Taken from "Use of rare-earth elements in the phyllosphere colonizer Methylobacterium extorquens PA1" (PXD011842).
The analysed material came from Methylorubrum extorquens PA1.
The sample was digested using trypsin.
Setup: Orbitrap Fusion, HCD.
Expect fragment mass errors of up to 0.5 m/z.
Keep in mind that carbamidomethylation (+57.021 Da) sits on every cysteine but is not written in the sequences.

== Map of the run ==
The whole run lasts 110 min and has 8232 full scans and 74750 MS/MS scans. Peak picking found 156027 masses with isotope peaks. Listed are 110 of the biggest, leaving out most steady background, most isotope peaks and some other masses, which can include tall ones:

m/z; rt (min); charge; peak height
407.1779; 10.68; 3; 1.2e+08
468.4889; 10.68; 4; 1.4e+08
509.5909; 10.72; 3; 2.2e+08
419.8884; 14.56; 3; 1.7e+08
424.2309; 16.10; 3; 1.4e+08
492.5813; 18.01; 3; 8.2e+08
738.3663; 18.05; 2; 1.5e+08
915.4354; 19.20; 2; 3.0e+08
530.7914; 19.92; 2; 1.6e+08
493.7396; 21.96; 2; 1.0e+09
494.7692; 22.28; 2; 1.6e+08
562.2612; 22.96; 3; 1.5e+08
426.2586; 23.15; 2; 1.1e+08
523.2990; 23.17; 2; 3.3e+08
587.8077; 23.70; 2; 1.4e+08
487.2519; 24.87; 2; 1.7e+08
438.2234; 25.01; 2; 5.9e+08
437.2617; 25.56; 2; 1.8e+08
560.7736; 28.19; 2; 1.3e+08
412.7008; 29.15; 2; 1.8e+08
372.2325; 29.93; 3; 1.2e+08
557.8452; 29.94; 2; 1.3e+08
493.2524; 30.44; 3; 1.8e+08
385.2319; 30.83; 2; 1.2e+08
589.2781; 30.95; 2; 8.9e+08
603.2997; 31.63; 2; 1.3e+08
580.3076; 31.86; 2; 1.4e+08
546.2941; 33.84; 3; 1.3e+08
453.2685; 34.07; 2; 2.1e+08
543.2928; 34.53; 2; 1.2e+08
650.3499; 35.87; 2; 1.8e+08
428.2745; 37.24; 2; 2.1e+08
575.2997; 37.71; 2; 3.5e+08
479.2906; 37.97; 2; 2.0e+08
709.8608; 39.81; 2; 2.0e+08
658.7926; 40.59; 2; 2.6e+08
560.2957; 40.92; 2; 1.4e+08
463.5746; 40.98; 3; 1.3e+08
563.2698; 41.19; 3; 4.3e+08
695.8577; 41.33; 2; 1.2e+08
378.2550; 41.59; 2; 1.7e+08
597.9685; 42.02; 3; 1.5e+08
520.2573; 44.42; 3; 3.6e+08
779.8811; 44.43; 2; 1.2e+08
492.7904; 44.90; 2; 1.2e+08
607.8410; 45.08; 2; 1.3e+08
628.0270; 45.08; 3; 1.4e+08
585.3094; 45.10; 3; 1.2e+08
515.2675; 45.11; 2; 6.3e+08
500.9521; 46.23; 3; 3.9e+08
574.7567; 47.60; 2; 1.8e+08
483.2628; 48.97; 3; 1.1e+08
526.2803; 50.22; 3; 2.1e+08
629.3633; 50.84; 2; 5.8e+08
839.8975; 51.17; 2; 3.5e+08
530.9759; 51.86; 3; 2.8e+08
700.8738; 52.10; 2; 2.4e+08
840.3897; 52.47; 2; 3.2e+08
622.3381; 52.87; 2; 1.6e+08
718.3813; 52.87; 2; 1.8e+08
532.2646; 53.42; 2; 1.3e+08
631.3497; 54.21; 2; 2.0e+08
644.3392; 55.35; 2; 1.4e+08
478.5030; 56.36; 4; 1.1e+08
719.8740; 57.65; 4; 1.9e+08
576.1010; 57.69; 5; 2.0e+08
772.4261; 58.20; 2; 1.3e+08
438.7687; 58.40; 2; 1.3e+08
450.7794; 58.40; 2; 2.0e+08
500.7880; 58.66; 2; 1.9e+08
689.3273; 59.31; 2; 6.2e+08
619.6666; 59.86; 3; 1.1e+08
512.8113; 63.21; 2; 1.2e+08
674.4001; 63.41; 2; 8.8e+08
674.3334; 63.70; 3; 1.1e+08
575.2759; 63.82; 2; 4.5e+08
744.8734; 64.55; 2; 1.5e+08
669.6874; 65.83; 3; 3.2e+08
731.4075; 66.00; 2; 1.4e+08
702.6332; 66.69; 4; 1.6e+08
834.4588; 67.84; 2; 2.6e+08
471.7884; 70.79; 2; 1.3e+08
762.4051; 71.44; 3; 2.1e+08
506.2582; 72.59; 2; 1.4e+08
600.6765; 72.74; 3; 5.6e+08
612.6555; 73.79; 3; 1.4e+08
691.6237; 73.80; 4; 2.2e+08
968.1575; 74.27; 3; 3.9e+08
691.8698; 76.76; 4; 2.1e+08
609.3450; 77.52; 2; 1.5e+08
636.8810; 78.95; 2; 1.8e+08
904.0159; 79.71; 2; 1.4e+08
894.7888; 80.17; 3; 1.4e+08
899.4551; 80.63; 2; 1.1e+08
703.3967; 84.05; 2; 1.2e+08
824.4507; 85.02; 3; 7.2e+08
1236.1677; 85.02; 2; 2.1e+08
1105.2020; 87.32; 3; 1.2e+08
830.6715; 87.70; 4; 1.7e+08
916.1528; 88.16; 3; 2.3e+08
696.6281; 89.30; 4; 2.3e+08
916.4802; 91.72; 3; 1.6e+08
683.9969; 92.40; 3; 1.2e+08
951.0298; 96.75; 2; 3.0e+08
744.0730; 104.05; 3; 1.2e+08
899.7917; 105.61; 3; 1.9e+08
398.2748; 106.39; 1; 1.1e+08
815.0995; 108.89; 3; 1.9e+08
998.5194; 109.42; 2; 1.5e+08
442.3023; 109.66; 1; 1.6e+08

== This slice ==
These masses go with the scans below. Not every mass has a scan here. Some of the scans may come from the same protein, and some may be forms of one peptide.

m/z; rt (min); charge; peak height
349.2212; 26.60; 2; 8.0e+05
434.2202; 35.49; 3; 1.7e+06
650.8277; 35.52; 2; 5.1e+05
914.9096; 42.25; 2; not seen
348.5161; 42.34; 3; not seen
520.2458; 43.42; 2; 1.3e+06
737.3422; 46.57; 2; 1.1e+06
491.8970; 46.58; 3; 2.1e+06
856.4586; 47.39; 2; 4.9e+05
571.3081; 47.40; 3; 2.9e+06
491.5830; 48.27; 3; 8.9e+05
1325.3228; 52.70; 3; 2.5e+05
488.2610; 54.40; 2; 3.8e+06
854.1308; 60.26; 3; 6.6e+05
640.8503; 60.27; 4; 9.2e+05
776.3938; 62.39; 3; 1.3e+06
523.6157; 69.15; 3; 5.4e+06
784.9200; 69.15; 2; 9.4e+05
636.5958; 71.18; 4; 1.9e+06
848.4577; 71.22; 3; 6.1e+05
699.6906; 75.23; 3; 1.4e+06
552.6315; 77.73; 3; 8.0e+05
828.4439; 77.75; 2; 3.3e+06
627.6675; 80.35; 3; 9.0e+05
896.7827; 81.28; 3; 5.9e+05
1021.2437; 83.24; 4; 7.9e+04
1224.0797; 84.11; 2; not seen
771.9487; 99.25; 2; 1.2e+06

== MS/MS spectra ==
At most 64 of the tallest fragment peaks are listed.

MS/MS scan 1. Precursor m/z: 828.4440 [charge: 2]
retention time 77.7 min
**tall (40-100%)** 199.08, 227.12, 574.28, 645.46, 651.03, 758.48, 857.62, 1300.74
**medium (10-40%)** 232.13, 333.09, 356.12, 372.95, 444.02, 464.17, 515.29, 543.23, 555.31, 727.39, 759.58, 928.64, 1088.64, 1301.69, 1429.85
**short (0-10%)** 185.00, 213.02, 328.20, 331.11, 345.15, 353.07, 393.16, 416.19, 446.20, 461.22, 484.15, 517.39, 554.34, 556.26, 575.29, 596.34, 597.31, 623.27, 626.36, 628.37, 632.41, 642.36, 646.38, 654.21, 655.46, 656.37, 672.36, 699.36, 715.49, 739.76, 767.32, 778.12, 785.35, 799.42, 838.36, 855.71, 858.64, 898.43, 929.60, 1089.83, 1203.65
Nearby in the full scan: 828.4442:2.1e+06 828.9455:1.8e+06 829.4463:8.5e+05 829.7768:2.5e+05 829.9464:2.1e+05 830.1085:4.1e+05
Matches:
1) LLEPDCAVLAGAITGR | 0.99
Fragment ions:
199.08 a2
227.12 b2
232.13 y2
328.20 a3
333.09 y3
356.12 b3
446.20 y4
517.39 y5
574.28 y6
575.29 y6 M+1
628.37 y7-17
645.46 y7
646.38 y7 M+1
651.03 y13^2
715.49 y14^2
758.48 y8
759.58 y8 M+1
799.42 b7
857.62 y9
858.64 y9 M+1
898.43 b8
928.64 y10
929.60 y10 M+1
1088.64 y11
1089.83 y11 M+1
1203.65 y12
1300.74 y13
1301.69 y13 M+1
1429.85 y14

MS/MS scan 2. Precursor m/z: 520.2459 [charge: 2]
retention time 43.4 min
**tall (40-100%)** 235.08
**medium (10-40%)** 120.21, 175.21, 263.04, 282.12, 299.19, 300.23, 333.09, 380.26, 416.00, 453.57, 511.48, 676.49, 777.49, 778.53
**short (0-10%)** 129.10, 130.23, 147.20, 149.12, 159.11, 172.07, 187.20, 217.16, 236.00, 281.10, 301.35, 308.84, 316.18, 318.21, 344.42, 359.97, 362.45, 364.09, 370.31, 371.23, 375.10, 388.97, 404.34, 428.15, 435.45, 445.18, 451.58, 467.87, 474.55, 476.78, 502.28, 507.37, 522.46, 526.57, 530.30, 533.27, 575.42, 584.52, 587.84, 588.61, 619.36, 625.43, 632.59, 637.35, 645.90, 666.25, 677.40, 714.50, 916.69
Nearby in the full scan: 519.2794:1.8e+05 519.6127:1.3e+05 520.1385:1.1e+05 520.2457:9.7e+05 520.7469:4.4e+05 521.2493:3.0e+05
Matches:
1) DFTGSQAWK | 0.85
Fragment ions:
120.21 imm F
130.23 y1-17
147.20 y1
159.11 imm W
235.08 a2
263.04 b2
333.09 y2
380.26 y7-18^2
404.34 y3
511.48 p-18^2
619.36 y5
676.49 y6
677.40 y6 M+1
777.49 y7
778.53 y7 M+1

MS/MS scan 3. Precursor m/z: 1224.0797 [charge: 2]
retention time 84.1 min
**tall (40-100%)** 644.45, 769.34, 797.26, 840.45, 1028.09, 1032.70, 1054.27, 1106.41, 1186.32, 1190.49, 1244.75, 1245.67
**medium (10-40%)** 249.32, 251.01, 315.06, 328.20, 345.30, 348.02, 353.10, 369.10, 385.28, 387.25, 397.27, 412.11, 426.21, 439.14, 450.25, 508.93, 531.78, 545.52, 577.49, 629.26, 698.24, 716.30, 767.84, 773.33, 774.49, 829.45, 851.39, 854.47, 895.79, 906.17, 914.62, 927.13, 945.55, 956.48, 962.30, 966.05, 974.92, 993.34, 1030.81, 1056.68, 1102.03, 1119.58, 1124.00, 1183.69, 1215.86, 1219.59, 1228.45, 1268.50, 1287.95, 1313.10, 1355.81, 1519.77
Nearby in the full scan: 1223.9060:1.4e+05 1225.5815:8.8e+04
Matches:
1) IGVNEAMAAAFQPSDADDVALADR | 0.75
Fragment ions:
545.52 y5
644.45 y6
698.24 b7-17
769.34 b8-17
829.45 a9
840.45 b9-17
945.55 y9
1032.70 y20^2
1244.75 y12
1245.67 y12 M+1
1519.77 y14

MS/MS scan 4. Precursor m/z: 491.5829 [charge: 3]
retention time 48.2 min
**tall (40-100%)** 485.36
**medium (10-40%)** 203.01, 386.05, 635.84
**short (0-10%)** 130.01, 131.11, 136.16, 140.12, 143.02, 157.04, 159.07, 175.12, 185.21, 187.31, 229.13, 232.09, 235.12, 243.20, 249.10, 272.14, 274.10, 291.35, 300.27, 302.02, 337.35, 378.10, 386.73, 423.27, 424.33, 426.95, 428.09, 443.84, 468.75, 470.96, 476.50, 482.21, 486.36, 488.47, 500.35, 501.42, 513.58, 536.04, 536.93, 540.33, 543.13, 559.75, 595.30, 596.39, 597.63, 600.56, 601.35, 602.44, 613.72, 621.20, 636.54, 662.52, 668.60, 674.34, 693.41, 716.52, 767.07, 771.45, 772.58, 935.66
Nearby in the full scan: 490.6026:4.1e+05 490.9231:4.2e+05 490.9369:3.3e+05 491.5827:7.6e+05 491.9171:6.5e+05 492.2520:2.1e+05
Matches:
1) SDADDPRDLVLTR | 0.99
Fragment ions:
157.04 y1-18
175.12 y1
203.01 b2
274.10 b3
476.50 y8-18^2
485.36 y8^2
488.47 y4
600.56 y10^2
635.84 y11^2
693.41 y12^2

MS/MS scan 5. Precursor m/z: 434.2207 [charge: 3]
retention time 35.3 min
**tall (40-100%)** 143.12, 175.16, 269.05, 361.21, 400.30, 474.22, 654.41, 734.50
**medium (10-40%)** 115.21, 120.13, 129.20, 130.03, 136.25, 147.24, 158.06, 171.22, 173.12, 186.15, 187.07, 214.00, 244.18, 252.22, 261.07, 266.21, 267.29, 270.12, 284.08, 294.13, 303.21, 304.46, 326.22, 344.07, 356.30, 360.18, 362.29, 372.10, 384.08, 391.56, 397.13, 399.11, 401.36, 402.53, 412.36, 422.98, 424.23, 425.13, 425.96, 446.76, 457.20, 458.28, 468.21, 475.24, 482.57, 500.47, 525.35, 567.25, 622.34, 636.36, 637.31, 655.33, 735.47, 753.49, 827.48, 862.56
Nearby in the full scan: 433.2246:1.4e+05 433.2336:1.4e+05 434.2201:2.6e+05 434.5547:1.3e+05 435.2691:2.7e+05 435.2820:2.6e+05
Matches:
1) GLMHQPYLGER | 0.99
Fragment ions:
143.12 a2
171.22 b2
175.16 y1
284.08 b5^2 or b3-18
361.21 y3
362.29 y3 M+1
474.22 y4
475.24 y4 M+1
500.47 y8^2
567.25 b5
622.34 y10^2
637.31 y5
734.50 y6
735.47 y6 M+1
827.48 b7
862.56 y7

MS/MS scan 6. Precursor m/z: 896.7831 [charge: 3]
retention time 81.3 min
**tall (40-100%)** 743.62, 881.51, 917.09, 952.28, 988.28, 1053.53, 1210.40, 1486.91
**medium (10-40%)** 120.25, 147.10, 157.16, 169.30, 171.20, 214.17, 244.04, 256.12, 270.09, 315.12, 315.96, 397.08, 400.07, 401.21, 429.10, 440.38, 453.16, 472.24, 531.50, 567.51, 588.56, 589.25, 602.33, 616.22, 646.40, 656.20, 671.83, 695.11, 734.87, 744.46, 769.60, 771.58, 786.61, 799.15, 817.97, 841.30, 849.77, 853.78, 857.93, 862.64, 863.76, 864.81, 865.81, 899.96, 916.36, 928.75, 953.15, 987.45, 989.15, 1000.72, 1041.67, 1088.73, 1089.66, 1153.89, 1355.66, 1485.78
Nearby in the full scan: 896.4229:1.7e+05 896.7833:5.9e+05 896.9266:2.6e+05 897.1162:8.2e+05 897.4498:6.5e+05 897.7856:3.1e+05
Matches:
1) IGVNEAMAAAFQPSDADDVALADRLK | 0.99
Fragment ions:
120.25 imm F
147.10 y1
171.20 b2
270.09 b3
531.50 y4
602.33 y5
695.11 y13^2
743.62 y14^2
786.61 y7
916.36 y17^2
952.28 y18^2 or b19^2
987.45 b20^2 or y19^2
1000.72 y9
1088.73 y21^2
1210.40 y23^2
1485.78 y14

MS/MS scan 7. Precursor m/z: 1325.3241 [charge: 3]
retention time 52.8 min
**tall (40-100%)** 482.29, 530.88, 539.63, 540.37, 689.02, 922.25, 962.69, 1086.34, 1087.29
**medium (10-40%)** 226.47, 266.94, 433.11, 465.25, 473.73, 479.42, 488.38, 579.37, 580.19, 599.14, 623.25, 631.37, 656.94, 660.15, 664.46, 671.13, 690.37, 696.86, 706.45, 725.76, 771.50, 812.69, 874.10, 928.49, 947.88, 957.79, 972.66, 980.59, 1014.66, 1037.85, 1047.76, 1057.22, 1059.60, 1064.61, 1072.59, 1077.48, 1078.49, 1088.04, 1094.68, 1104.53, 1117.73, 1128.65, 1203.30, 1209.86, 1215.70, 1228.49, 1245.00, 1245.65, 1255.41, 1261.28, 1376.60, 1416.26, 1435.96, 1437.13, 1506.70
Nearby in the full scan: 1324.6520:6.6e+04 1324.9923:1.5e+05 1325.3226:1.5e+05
Matches: none found

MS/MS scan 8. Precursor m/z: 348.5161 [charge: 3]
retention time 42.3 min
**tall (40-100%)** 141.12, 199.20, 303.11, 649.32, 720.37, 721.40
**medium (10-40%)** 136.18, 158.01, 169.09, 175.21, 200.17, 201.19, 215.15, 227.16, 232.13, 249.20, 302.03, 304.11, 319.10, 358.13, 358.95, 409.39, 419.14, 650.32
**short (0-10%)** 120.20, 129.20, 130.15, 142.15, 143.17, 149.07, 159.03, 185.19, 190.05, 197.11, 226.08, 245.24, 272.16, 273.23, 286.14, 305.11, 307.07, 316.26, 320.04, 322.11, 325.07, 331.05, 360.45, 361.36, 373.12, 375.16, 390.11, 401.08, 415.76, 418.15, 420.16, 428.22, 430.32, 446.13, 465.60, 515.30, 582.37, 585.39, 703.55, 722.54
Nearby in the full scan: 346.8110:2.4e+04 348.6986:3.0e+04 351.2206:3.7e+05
Matches: unassigned

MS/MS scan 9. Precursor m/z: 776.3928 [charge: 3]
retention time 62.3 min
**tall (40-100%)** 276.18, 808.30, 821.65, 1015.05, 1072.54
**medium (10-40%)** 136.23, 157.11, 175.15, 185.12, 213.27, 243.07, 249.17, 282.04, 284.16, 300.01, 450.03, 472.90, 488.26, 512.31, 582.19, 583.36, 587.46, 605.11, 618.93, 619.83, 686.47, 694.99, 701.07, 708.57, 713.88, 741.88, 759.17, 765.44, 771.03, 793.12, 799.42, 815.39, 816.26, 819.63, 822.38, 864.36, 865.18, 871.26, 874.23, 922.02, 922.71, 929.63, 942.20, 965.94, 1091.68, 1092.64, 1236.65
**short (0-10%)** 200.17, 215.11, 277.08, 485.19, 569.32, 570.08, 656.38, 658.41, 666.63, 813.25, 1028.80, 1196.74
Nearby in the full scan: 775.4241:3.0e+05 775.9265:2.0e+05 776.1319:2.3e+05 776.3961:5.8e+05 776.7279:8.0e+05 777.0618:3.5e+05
Matches:
1) SPDGQDLPNRGVYLEVVPDTR | 0.99
Fragment ions:
136.23 imm Y
157.11 a2 or y1-18
175.15 y1
185.12 b2
276.18 y2
282.04 b3-18
300.01 b3
485.19 b5
488.26 y4
569.32 b11^2 or y5-18
582.19 b6-18
587.46 y5
618.93 b12^2
686.47 y6
808.30 y14^2
815.39 y7
816.26 y7 M+1
821.65 b15^2
864.36 y15^2
871.26 b16^2
922.02 y16^2
1072.54 y19^2
1091.68 y9
1236.65 b12

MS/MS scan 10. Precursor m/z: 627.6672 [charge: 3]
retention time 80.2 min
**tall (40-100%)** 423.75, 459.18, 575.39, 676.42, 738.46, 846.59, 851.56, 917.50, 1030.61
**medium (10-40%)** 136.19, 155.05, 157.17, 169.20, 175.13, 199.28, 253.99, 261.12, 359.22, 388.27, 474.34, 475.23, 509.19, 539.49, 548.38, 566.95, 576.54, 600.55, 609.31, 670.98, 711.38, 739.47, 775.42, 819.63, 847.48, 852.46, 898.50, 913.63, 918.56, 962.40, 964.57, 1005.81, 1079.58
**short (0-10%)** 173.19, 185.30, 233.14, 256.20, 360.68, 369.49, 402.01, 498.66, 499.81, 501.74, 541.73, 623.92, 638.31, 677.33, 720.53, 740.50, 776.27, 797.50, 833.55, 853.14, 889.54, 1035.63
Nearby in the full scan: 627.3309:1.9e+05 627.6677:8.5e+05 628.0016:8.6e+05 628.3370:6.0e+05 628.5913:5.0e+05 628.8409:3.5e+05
Matches:
1) RFEDAGVAAIIYTDIAR | 0.99
Fragment ions:
136.19 imm Y
157.17 y1-18
175.13 y1
359.22 y3
388.27 b7^2
423.75 b8^2
459.18 b9^2
474.34 y4
548.38 b4
575.39 y5
576.54 y5 M+1
676.42 b6
677.33 b6 M+1
720.53 y6-18
738.46 y6
739.47 y6 M+1
775.42 b7
776.27 b7 M+1
833.55 y7-18
846.59 b8
847.48 b8 M+1
851.56 y7
852.46 y7 M+1
917.50 b9
918.56 b9 M+1
964.57 y8
1030.61 b10
1035.63 y9

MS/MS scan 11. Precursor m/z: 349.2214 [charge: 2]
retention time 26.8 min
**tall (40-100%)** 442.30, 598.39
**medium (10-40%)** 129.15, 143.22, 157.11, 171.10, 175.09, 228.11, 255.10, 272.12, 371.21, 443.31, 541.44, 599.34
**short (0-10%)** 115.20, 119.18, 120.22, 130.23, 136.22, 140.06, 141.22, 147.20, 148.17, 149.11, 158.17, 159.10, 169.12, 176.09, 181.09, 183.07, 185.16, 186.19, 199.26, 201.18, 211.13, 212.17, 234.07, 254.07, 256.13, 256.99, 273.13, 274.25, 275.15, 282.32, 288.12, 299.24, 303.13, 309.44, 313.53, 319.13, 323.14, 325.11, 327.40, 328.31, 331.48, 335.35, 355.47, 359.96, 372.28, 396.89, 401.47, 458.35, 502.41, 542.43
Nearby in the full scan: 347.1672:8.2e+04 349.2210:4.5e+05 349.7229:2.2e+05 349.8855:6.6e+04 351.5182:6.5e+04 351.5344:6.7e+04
Matches:
1) VGVAVPR | 0.99
Fragment ions:
129.15 a2
157.11 b2
175.09 y1
228.11 a3
255.10 y2-17
256.13 b3
272.12 y2
371.21 y3
372.28 y3 M+1
442.30 y4
443.31 y4 M+1
541.44 y5
542.43 y5 M+1
598.39 y6
599.34 y6 M+1

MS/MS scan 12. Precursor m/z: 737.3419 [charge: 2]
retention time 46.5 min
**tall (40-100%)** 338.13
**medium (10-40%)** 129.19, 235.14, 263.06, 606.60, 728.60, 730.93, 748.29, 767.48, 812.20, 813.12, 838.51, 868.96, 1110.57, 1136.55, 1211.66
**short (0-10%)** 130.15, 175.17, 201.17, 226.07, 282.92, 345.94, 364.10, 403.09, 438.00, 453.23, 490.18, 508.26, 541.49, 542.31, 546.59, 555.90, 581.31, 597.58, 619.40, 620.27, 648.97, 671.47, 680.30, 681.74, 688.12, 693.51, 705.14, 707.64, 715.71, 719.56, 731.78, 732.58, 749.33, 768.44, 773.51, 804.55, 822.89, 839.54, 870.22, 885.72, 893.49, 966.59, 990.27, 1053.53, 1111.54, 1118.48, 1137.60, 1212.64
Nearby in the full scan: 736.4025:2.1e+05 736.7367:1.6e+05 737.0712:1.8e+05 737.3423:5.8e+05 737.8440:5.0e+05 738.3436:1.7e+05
Against scan 2, this peptide measures about 434.19 Da heavier. Shared peaks include scan 2's b2. Moved by the same mass: that scan's y1 to 581.31 (y4 here), y2 to 767.48 (y5 here), y3 to 838.51 (y6 here), y5 to 1053.53 (y8 here), y6 to 1110.57 (y9 here).
Matches:
1) DFTGSQAWKDYR | 0.99
Fragment ions:
175.17 y1
235.14 a2
263.06 b2
338.13 y2
364.10 b3
453.23 y3
490.18 b5-18
508.26 b5
555.90 y9^2
581.31 y4
597.58 y10-18^2
606.60 y10^2
619.40 b6-17
680.30 y11^2
728.60 p-18^2
767.48 y5
768.44 y5 M+1
838.51 y6
839.54 y6 M+1
893.49 b8
966.59 y7
1053.53 y8
1110.57 y9
1111.54 y9 M+1
1118.48 b10-18
1136.55 b10
1137.60 b10 M+1
1211.66 y10
1212.64 y10 M+1

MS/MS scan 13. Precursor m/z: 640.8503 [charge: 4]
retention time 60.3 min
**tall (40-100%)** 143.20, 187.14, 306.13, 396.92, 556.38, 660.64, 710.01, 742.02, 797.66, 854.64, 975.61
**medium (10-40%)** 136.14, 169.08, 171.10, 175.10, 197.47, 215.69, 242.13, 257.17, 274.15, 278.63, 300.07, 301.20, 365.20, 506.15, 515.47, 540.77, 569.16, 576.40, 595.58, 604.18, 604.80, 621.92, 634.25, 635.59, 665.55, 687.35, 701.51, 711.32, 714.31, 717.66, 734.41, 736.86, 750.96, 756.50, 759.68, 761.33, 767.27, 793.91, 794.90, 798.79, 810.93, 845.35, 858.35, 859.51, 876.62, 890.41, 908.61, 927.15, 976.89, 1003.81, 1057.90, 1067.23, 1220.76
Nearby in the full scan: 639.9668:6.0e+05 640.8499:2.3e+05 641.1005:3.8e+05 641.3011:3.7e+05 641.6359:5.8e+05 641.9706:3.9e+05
Matches:
1) AVAAAVKPGDVVYVEAIDPAKGTYR | 0.90
Fragment ions:
136.14 imm Y
143.20 a2
171.10 b2
175.10 y1
242.13 b3
306.13 b7^2
396.92 y7^2
660.64 y12^2
742.02 y13^2 or b23^3
797.66 y23^3
890.41 y8-17
927.15 y17^2
975.61 y18^2
1220.76 y11

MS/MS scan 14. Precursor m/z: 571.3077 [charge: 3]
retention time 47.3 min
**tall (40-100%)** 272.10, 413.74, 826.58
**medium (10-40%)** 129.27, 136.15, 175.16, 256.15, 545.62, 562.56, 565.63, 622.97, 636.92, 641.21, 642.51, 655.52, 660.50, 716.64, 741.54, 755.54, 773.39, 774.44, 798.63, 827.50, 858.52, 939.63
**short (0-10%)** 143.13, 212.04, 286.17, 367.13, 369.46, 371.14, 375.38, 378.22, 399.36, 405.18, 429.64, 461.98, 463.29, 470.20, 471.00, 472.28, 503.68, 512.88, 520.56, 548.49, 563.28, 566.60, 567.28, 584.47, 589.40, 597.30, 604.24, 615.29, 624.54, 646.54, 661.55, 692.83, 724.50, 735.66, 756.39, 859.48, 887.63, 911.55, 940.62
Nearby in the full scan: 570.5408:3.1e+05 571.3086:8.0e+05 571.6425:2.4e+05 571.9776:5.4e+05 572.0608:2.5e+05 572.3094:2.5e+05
Matches:
1) RNEALGNAILATTDPR | 0.99
Fragment ions:
129.27 a1
136.15 b2^2
175.16 y1
272.10 y2
413.74 b8^2
562.56 b11^2
565.63 p-18^3
567.28 b5-17
584.47 b5
589.40 y5
660.50 y6
661.55 y6 M+1
755.54 b7
756.39 b7 M+1
773.39 y7
774.44 y7 M+1
826.58 b8
827.50 b8 M+1
939.63 b9
940.62 b9 M+1

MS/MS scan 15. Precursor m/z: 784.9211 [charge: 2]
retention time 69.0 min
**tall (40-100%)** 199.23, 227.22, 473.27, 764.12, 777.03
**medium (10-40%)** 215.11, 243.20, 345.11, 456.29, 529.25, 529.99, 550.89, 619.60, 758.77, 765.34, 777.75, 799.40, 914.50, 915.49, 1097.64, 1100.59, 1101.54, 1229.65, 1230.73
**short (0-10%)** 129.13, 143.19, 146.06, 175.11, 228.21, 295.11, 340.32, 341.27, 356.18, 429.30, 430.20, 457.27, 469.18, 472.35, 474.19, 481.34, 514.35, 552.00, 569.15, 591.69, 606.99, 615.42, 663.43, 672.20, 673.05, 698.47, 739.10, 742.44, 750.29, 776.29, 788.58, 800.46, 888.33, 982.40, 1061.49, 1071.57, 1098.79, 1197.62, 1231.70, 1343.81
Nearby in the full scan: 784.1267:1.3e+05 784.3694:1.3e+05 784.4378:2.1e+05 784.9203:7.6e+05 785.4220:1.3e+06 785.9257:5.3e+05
Matches:
1) LLIEWDTLEAHTK | 0.99
Fragment ions:
129.13 y1-18
199.23 a2
227.22 b2
340.32 b3
456.29 y4
457.27 y4 M+1
550.89 y9^2
615.42 y10^2
698.47 y6
742.44 a6
799.40 y7
800.46 y7 M+1
914.50 y8
1100.59 y9
1101.54 y9 M+1
1229.65 y10

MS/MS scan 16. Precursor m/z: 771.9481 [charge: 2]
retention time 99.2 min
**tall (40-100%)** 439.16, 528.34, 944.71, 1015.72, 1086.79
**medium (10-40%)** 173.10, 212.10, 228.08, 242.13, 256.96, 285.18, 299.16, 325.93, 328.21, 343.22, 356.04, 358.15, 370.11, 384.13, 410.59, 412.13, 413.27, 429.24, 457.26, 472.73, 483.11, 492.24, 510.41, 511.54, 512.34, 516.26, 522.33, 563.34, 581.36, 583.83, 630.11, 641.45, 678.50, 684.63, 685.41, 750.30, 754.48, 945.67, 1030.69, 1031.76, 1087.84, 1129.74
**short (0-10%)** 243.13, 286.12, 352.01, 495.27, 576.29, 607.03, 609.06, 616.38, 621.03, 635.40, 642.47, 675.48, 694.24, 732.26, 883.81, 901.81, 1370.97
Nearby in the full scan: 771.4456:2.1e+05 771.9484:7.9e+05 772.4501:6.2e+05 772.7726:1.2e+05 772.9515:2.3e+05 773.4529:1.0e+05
Matches:
1) ATGGGLAAPIVLDFLK | 0.90
Fragment ions:
173.10 b2
212.10 b3-18
429.24 a6
457.26 b6
510.41 b7-18
522.33 y4
528.34 b7
581.36 b8-18
635.40 y5
678.50 b9-18
944.71 y8
945.67 y8 M+1
1015.72 y9
1086.79 y10
1087.84 y10 M+1
1370.97 y14

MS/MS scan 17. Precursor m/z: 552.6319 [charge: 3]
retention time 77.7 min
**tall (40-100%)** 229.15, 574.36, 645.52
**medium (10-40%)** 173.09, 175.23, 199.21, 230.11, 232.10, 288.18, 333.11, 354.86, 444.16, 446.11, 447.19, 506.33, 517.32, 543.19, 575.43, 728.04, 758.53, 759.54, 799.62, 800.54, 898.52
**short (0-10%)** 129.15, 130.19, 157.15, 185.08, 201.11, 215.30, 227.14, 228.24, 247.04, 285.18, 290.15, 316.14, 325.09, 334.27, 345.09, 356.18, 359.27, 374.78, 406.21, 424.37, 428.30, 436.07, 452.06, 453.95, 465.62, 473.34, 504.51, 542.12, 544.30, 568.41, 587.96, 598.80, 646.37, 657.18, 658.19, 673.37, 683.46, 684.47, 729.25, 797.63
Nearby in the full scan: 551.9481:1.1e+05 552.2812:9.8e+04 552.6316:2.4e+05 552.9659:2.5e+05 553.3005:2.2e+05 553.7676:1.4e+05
The same neutral mass as scan 1, in a different charge state and at about the same time. Shared peaks include that scan's b8, y2, y3, y4, y5, y6, y7 and y8.
Matches:
1) LLEPDCAVLAGAITGR | 0.99
Fragment ions:
157.15 y1-18
175.23 y1
199.21 a2
227.14 b2
232.10 y2
316.14 y3-17
333.11 y3
356.18 b3
428.30 y4-18
446.11 y4
506.33 b9^2
517.32 y5
568.41 b5
574.36 y6
575.43 y6 M+1
645.52 y7
646.37 y7 M+1
758.53 y8
898.52 b8

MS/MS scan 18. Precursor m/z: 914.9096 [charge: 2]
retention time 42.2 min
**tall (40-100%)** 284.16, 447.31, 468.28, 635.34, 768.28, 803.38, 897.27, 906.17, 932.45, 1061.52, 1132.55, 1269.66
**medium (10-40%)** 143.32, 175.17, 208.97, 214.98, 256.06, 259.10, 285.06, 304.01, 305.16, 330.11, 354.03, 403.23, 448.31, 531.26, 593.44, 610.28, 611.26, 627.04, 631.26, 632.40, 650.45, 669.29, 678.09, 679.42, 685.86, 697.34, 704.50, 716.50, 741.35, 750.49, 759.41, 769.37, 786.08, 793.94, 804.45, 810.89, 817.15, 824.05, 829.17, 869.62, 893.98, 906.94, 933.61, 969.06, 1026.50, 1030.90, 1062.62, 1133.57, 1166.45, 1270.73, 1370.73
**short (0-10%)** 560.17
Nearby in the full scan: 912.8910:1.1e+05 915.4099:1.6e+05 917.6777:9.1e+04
Matches:
1) (pyro)-QAFETHAEESANQVER | 0.99
Fragment ions:
175.17 y1
330.11 b3
403.23 y3
531.26 y4 or y9^2
560.17 b5
635.34 y11^2
669.29 a6
679.42 b6-18
685.86 y12^2
697.34 b6
716.50 y6
750.49 y13^2 or b7-18
768.28 b7
769.37 b7 M+1
803.38 y7
804.45 y7 M+1
824.05 y14^2
897.27 b8
906.17 p-18^2
932.45 y8
933.61 y8 M+1
1026.50 b9
1061.52 y9
1062.62 y9 M+1
1132.55 y10
1133.57 y10 M+1
1166.45 b11-18
1269.66 y11
1270.73 y11 M+1
1370.73 y12

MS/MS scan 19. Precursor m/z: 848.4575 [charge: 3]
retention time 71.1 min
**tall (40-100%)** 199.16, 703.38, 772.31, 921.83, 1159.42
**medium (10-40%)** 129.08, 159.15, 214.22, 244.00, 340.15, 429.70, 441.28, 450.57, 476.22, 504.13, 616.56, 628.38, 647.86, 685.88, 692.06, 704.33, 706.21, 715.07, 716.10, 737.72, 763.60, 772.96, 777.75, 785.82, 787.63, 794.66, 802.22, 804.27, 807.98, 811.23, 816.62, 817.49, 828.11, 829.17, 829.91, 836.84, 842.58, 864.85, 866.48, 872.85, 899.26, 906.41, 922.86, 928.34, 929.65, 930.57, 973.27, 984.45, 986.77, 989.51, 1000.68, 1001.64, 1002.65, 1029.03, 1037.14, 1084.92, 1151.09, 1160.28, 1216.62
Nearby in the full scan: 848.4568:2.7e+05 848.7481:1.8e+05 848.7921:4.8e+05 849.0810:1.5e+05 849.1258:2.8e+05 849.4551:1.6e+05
Matches:
1) LLDETLQEEKKTDALLSQIAER | 0.99
Fragment ions:
199.16 a2
616.56 y5
692.06 y18^3
703.38 y6
704.33 y6 M+1
706.21 b12-18^2
715.07 b12^2
763.60 b13-18^2
772.31 b13^2
807.98 b14^2
816.62 y7
817.49 y7 M+1
842.58 p-18^3
864.85 b15^2
929.65 y8
986.77 y17^2
1000.68 y9
1001.64 y9 M+1
1037.14 y18^2
1159.42 y20^2
1216.62 y11

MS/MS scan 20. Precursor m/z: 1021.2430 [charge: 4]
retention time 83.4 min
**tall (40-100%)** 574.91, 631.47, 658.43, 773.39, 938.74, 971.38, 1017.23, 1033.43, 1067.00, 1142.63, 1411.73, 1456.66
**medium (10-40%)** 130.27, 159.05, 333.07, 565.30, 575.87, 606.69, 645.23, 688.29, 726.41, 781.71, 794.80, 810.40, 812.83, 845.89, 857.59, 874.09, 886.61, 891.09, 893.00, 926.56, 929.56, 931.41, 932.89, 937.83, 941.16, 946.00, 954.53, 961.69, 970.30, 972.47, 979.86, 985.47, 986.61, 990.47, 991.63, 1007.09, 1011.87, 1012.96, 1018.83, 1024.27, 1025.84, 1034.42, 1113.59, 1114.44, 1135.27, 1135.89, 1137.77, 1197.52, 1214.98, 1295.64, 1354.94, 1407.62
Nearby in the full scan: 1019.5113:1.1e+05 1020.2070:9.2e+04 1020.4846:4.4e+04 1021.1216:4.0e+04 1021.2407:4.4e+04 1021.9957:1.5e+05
Matches:
1) MINDRLPNHGILGEEFGSERADAECVWVLDPIDGTR | 0.90
Fragment ions:
159.05 imm W
333.07 y3
574.91 b10^2
631.47 b11^2
658.43 y6
688.29 b12^2
726.41 b6-17
773.39 y7
886.61 y8
926.56 a8
941.16 y25^3
954.53 b8
971.38 b26^3
985.47 y9
1033.43 b27^3
1142.63 b30^3
1197.52 y21^2
1354.94 y24^2
1456.66 b26^2

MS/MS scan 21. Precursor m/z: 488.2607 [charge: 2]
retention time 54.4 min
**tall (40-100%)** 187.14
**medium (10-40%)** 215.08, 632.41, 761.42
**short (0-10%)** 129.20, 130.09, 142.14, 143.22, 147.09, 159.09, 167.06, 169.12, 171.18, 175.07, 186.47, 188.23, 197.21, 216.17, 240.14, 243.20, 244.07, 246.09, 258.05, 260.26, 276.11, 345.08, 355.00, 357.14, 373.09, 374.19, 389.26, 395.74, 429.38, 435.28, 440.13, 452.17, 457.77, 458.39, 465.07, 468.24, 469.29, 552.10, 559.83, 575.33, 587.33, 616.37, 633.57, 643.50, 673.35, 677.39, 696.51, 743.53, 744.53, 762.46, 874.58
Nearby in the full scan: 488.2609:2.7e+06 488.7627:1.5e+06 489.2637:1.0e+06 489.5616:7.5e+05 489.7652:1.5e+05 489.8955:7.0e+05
Matches:
1) TLEGWLEK | 0.99
Fragment ions:
129.20 y1-18
147.09 y1
159.09 imm W
187.14 a2
215.08 b2
276.11 y2
389.26 y3
575.33 y4
632.41 y5
633.57 y5 M+1
743.53 y6-18
744.53 y6-18 M+1
761.42 y6
762.46 y6 M+1

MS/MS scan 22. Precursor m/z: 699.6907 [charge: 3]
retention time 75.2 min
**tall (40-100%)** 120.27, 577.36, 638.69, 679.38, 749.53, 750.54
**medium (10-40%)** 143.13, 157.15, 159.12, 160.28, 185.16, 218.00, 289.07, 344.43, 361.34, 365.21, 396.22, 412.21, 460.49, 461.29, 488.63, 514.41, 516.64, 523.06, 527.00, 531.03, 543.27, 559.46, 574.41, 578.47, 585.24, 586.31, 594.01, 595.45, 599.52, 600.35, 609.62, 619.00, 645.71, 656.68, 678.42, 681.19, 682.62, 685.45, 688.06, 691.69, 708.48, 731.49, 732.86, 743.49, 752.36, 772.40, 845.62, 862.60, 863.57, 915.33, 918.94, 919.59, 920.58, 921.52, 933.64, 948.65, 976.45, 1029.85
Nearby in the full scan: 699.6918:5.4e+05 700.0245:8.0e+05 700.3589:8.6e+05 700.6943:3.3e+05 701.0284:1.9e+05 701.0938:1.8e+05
Matches:
1) GFRPQWFGTSAIATPDFAK | 0.99
Fragment ions:
120.27 imm F
159.12 imm W
361.34 b3
365.21 y3
460.49 b7^2
577.36 y5
578.47 y5 M+1
586.31 b5
678.42 y6
749.53 y7
772.40 b6
862.60 y8
863.57 y8 M+1
919.59 b7
933.64 y9
976.45 b8 or b18^2

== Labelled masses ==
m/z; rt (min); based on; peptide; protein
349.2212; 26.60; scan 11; VGVAVPR; Branched-chain amino acid ABC transporter substrate-binding protein (A0A1S1P8I7)
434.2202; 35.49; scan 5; GLMHQPYLGER; Histidinol-phosphatase (B7KTZ3)
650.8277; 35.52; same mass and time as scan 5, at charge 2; GLMHQPYLGER; Histidinol-phosphatase (B7KTZ3)
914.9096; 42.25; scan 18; (pyro)-QAFETHAEESANQVER; Ferritin-like domain-containing protein (A0AAX3WBF3)
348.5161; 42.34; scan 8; unknown; -
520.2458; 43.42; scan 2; DFTGSQAWK; Antibiotic biosynthesis monooxygenase (A0A2N9AQY4)
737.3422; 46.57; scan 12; DFTGSQAWKDYR; Antibiotic biosynthesis monooxygenase (A0A2N9AQY4)
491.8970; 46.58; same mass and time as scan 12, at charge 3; DFTGSQAWKDYR; Antibiotic biosynthesis monooxygenase (A0A2N9AQY4)
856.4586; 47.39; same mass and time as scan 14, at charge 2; RNEALGNAILATTDPR; Histidinol-phosphatase (B7KTZ3)
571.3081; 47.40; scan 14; RNEALGNAILATTDPR; Histidinol-phosphatase (B7KTZ3)
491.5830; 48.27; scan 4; SDADDPRDLVLTR; SRPBCC family protein (A0AAX3WCJ0)
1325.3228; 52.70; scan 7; unknown; -
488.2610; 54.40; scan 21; TLEGWLEK; hisA
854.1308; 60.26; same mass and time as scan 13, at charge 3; AVAAAVKPGDVVYVEAIDPAKGTYR; Penicillin-binding protein 1A (B7KYL5)
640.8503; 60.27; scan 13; AVAAAVKPGDVVYVEAIDPAKGTYR; Penicillin-binding protein 1A (B7KYL5)
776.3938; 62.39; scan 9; SPDGQDLPNRGVYLEVVPDTR; SRPBCC family protein (A0AAX3WCJ0)
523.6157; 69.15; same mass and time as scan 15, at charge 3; LLIEWDTLEAHTK; Antibiotic biosynthesis monooxygenase (A0A2N9AQY4)
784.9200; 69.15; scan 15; LLIEWDTLEAHTK; Antibiotic biosynthesis monooxygenase (A0A2N9AQY4)
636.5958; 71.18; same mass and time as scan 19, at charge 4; LLDETLQEEKKTDALLSQIAER; Ferritin-like domain-containing protein (A0AAX3WBF3)
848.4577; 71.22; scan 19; LLDETLQEEKKTDALLSQIAER; Ferritin-like domain-containing protein (A0AAX3WBF3)
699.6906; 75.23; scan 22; GFRPQWFGTSAIATPDFAK; Branched-chain amino acid ABC transporter substrate-binding protein (A0A1S1P8I7)
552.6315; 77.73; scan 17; LLEPDCAVLAGAITGR; hisA
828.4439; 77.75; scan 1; LLEPDCAVLAGAITGR; hisA
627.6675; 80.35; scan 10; RFEDAGVAAIIYTDIAR; hisA
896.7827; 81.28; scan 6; IGVNEAMAAAFQPSDADDVALADRLK; Branched-chain amino acid ABC transporter substrate-binding protein (A0A1S1P8I7)
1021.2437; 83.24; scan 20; MINDRLPNHGILGEEFGSERADAECVWVLDPIDGTR; Histidinol-phosphatase (B7KTZ3)
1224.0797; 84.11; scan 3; IGVNEAMAAAFQPSDADDVALADR (uncertain); Branched-chain amino acid ABC transporter substrate-binding protein (A0A1S1P8I7), if the peptide is right
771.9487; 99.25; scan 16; ATGGGLAAPIVLDFLK; Penicillin-binding protein 1A (B7KYL5)

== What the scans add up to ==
- Scans 1, 10, 17 and 21: 3 peptides of 1-(5-phosphoribosyl)-5-[(5-phosphoribosylamino)methylideneamino] imidazole-4-carboxamide isomerase (hisA, A0A1S1P8S8, Methylorubrum extorquens). These scans cover residues 88-95, 154-170 and 208-223 of its 255 residues.
- Scans 2, 12 and 15: 3 peptides of Antibiotic biosynthesis monooxygenase (TK0001_3169, A0A2N9AQY4, Methylorubrum extorquens). These scans cover residues 52-76 of its 99 residues.
- Scans 4 and 9: 2 peptides of SRPBCC family protein (KEC54_22905, A0AAX3WCJ0, Methylorubrum extorquens). These scans cover residues 2-14 and 63-83 of its 155 residues.
- Scans 5, 14 and 20: 3 peptides of Histidinol-phosphatase (Mchl_5019, B7KTZ3, Methylorubrum extorquens). These scans cover residues 59-94, 118-128 and 151-166 of its 263 residues.
- Scans 6, 11 and 22: 3 peptides of Branched-chain amino acid ABC transporter substrate-binding protein (BK022_13670, A0A1S1P8I7, Methylorubrum extorquens). These scans cover residues 33-39, 193-218 and 245-263 of its 374 residues. Scan 3 may belong here too.
- Scans 13 and 16: 2 peptides of Penicillin-binding protein 1A (Mchl_3955, B7KYL5, Methylorubrum extorquens). These scans cover residues 403-427 and 714-729 of its 805 residues.
- Scans 18 and 19: 2 peptides of Ferritin-like domain-containing protein (KEC54_20385, A0AAX3WBF3, Methylorubrum extorquens). These scans cover residues 44-59 and 136-157 of its 180 residues.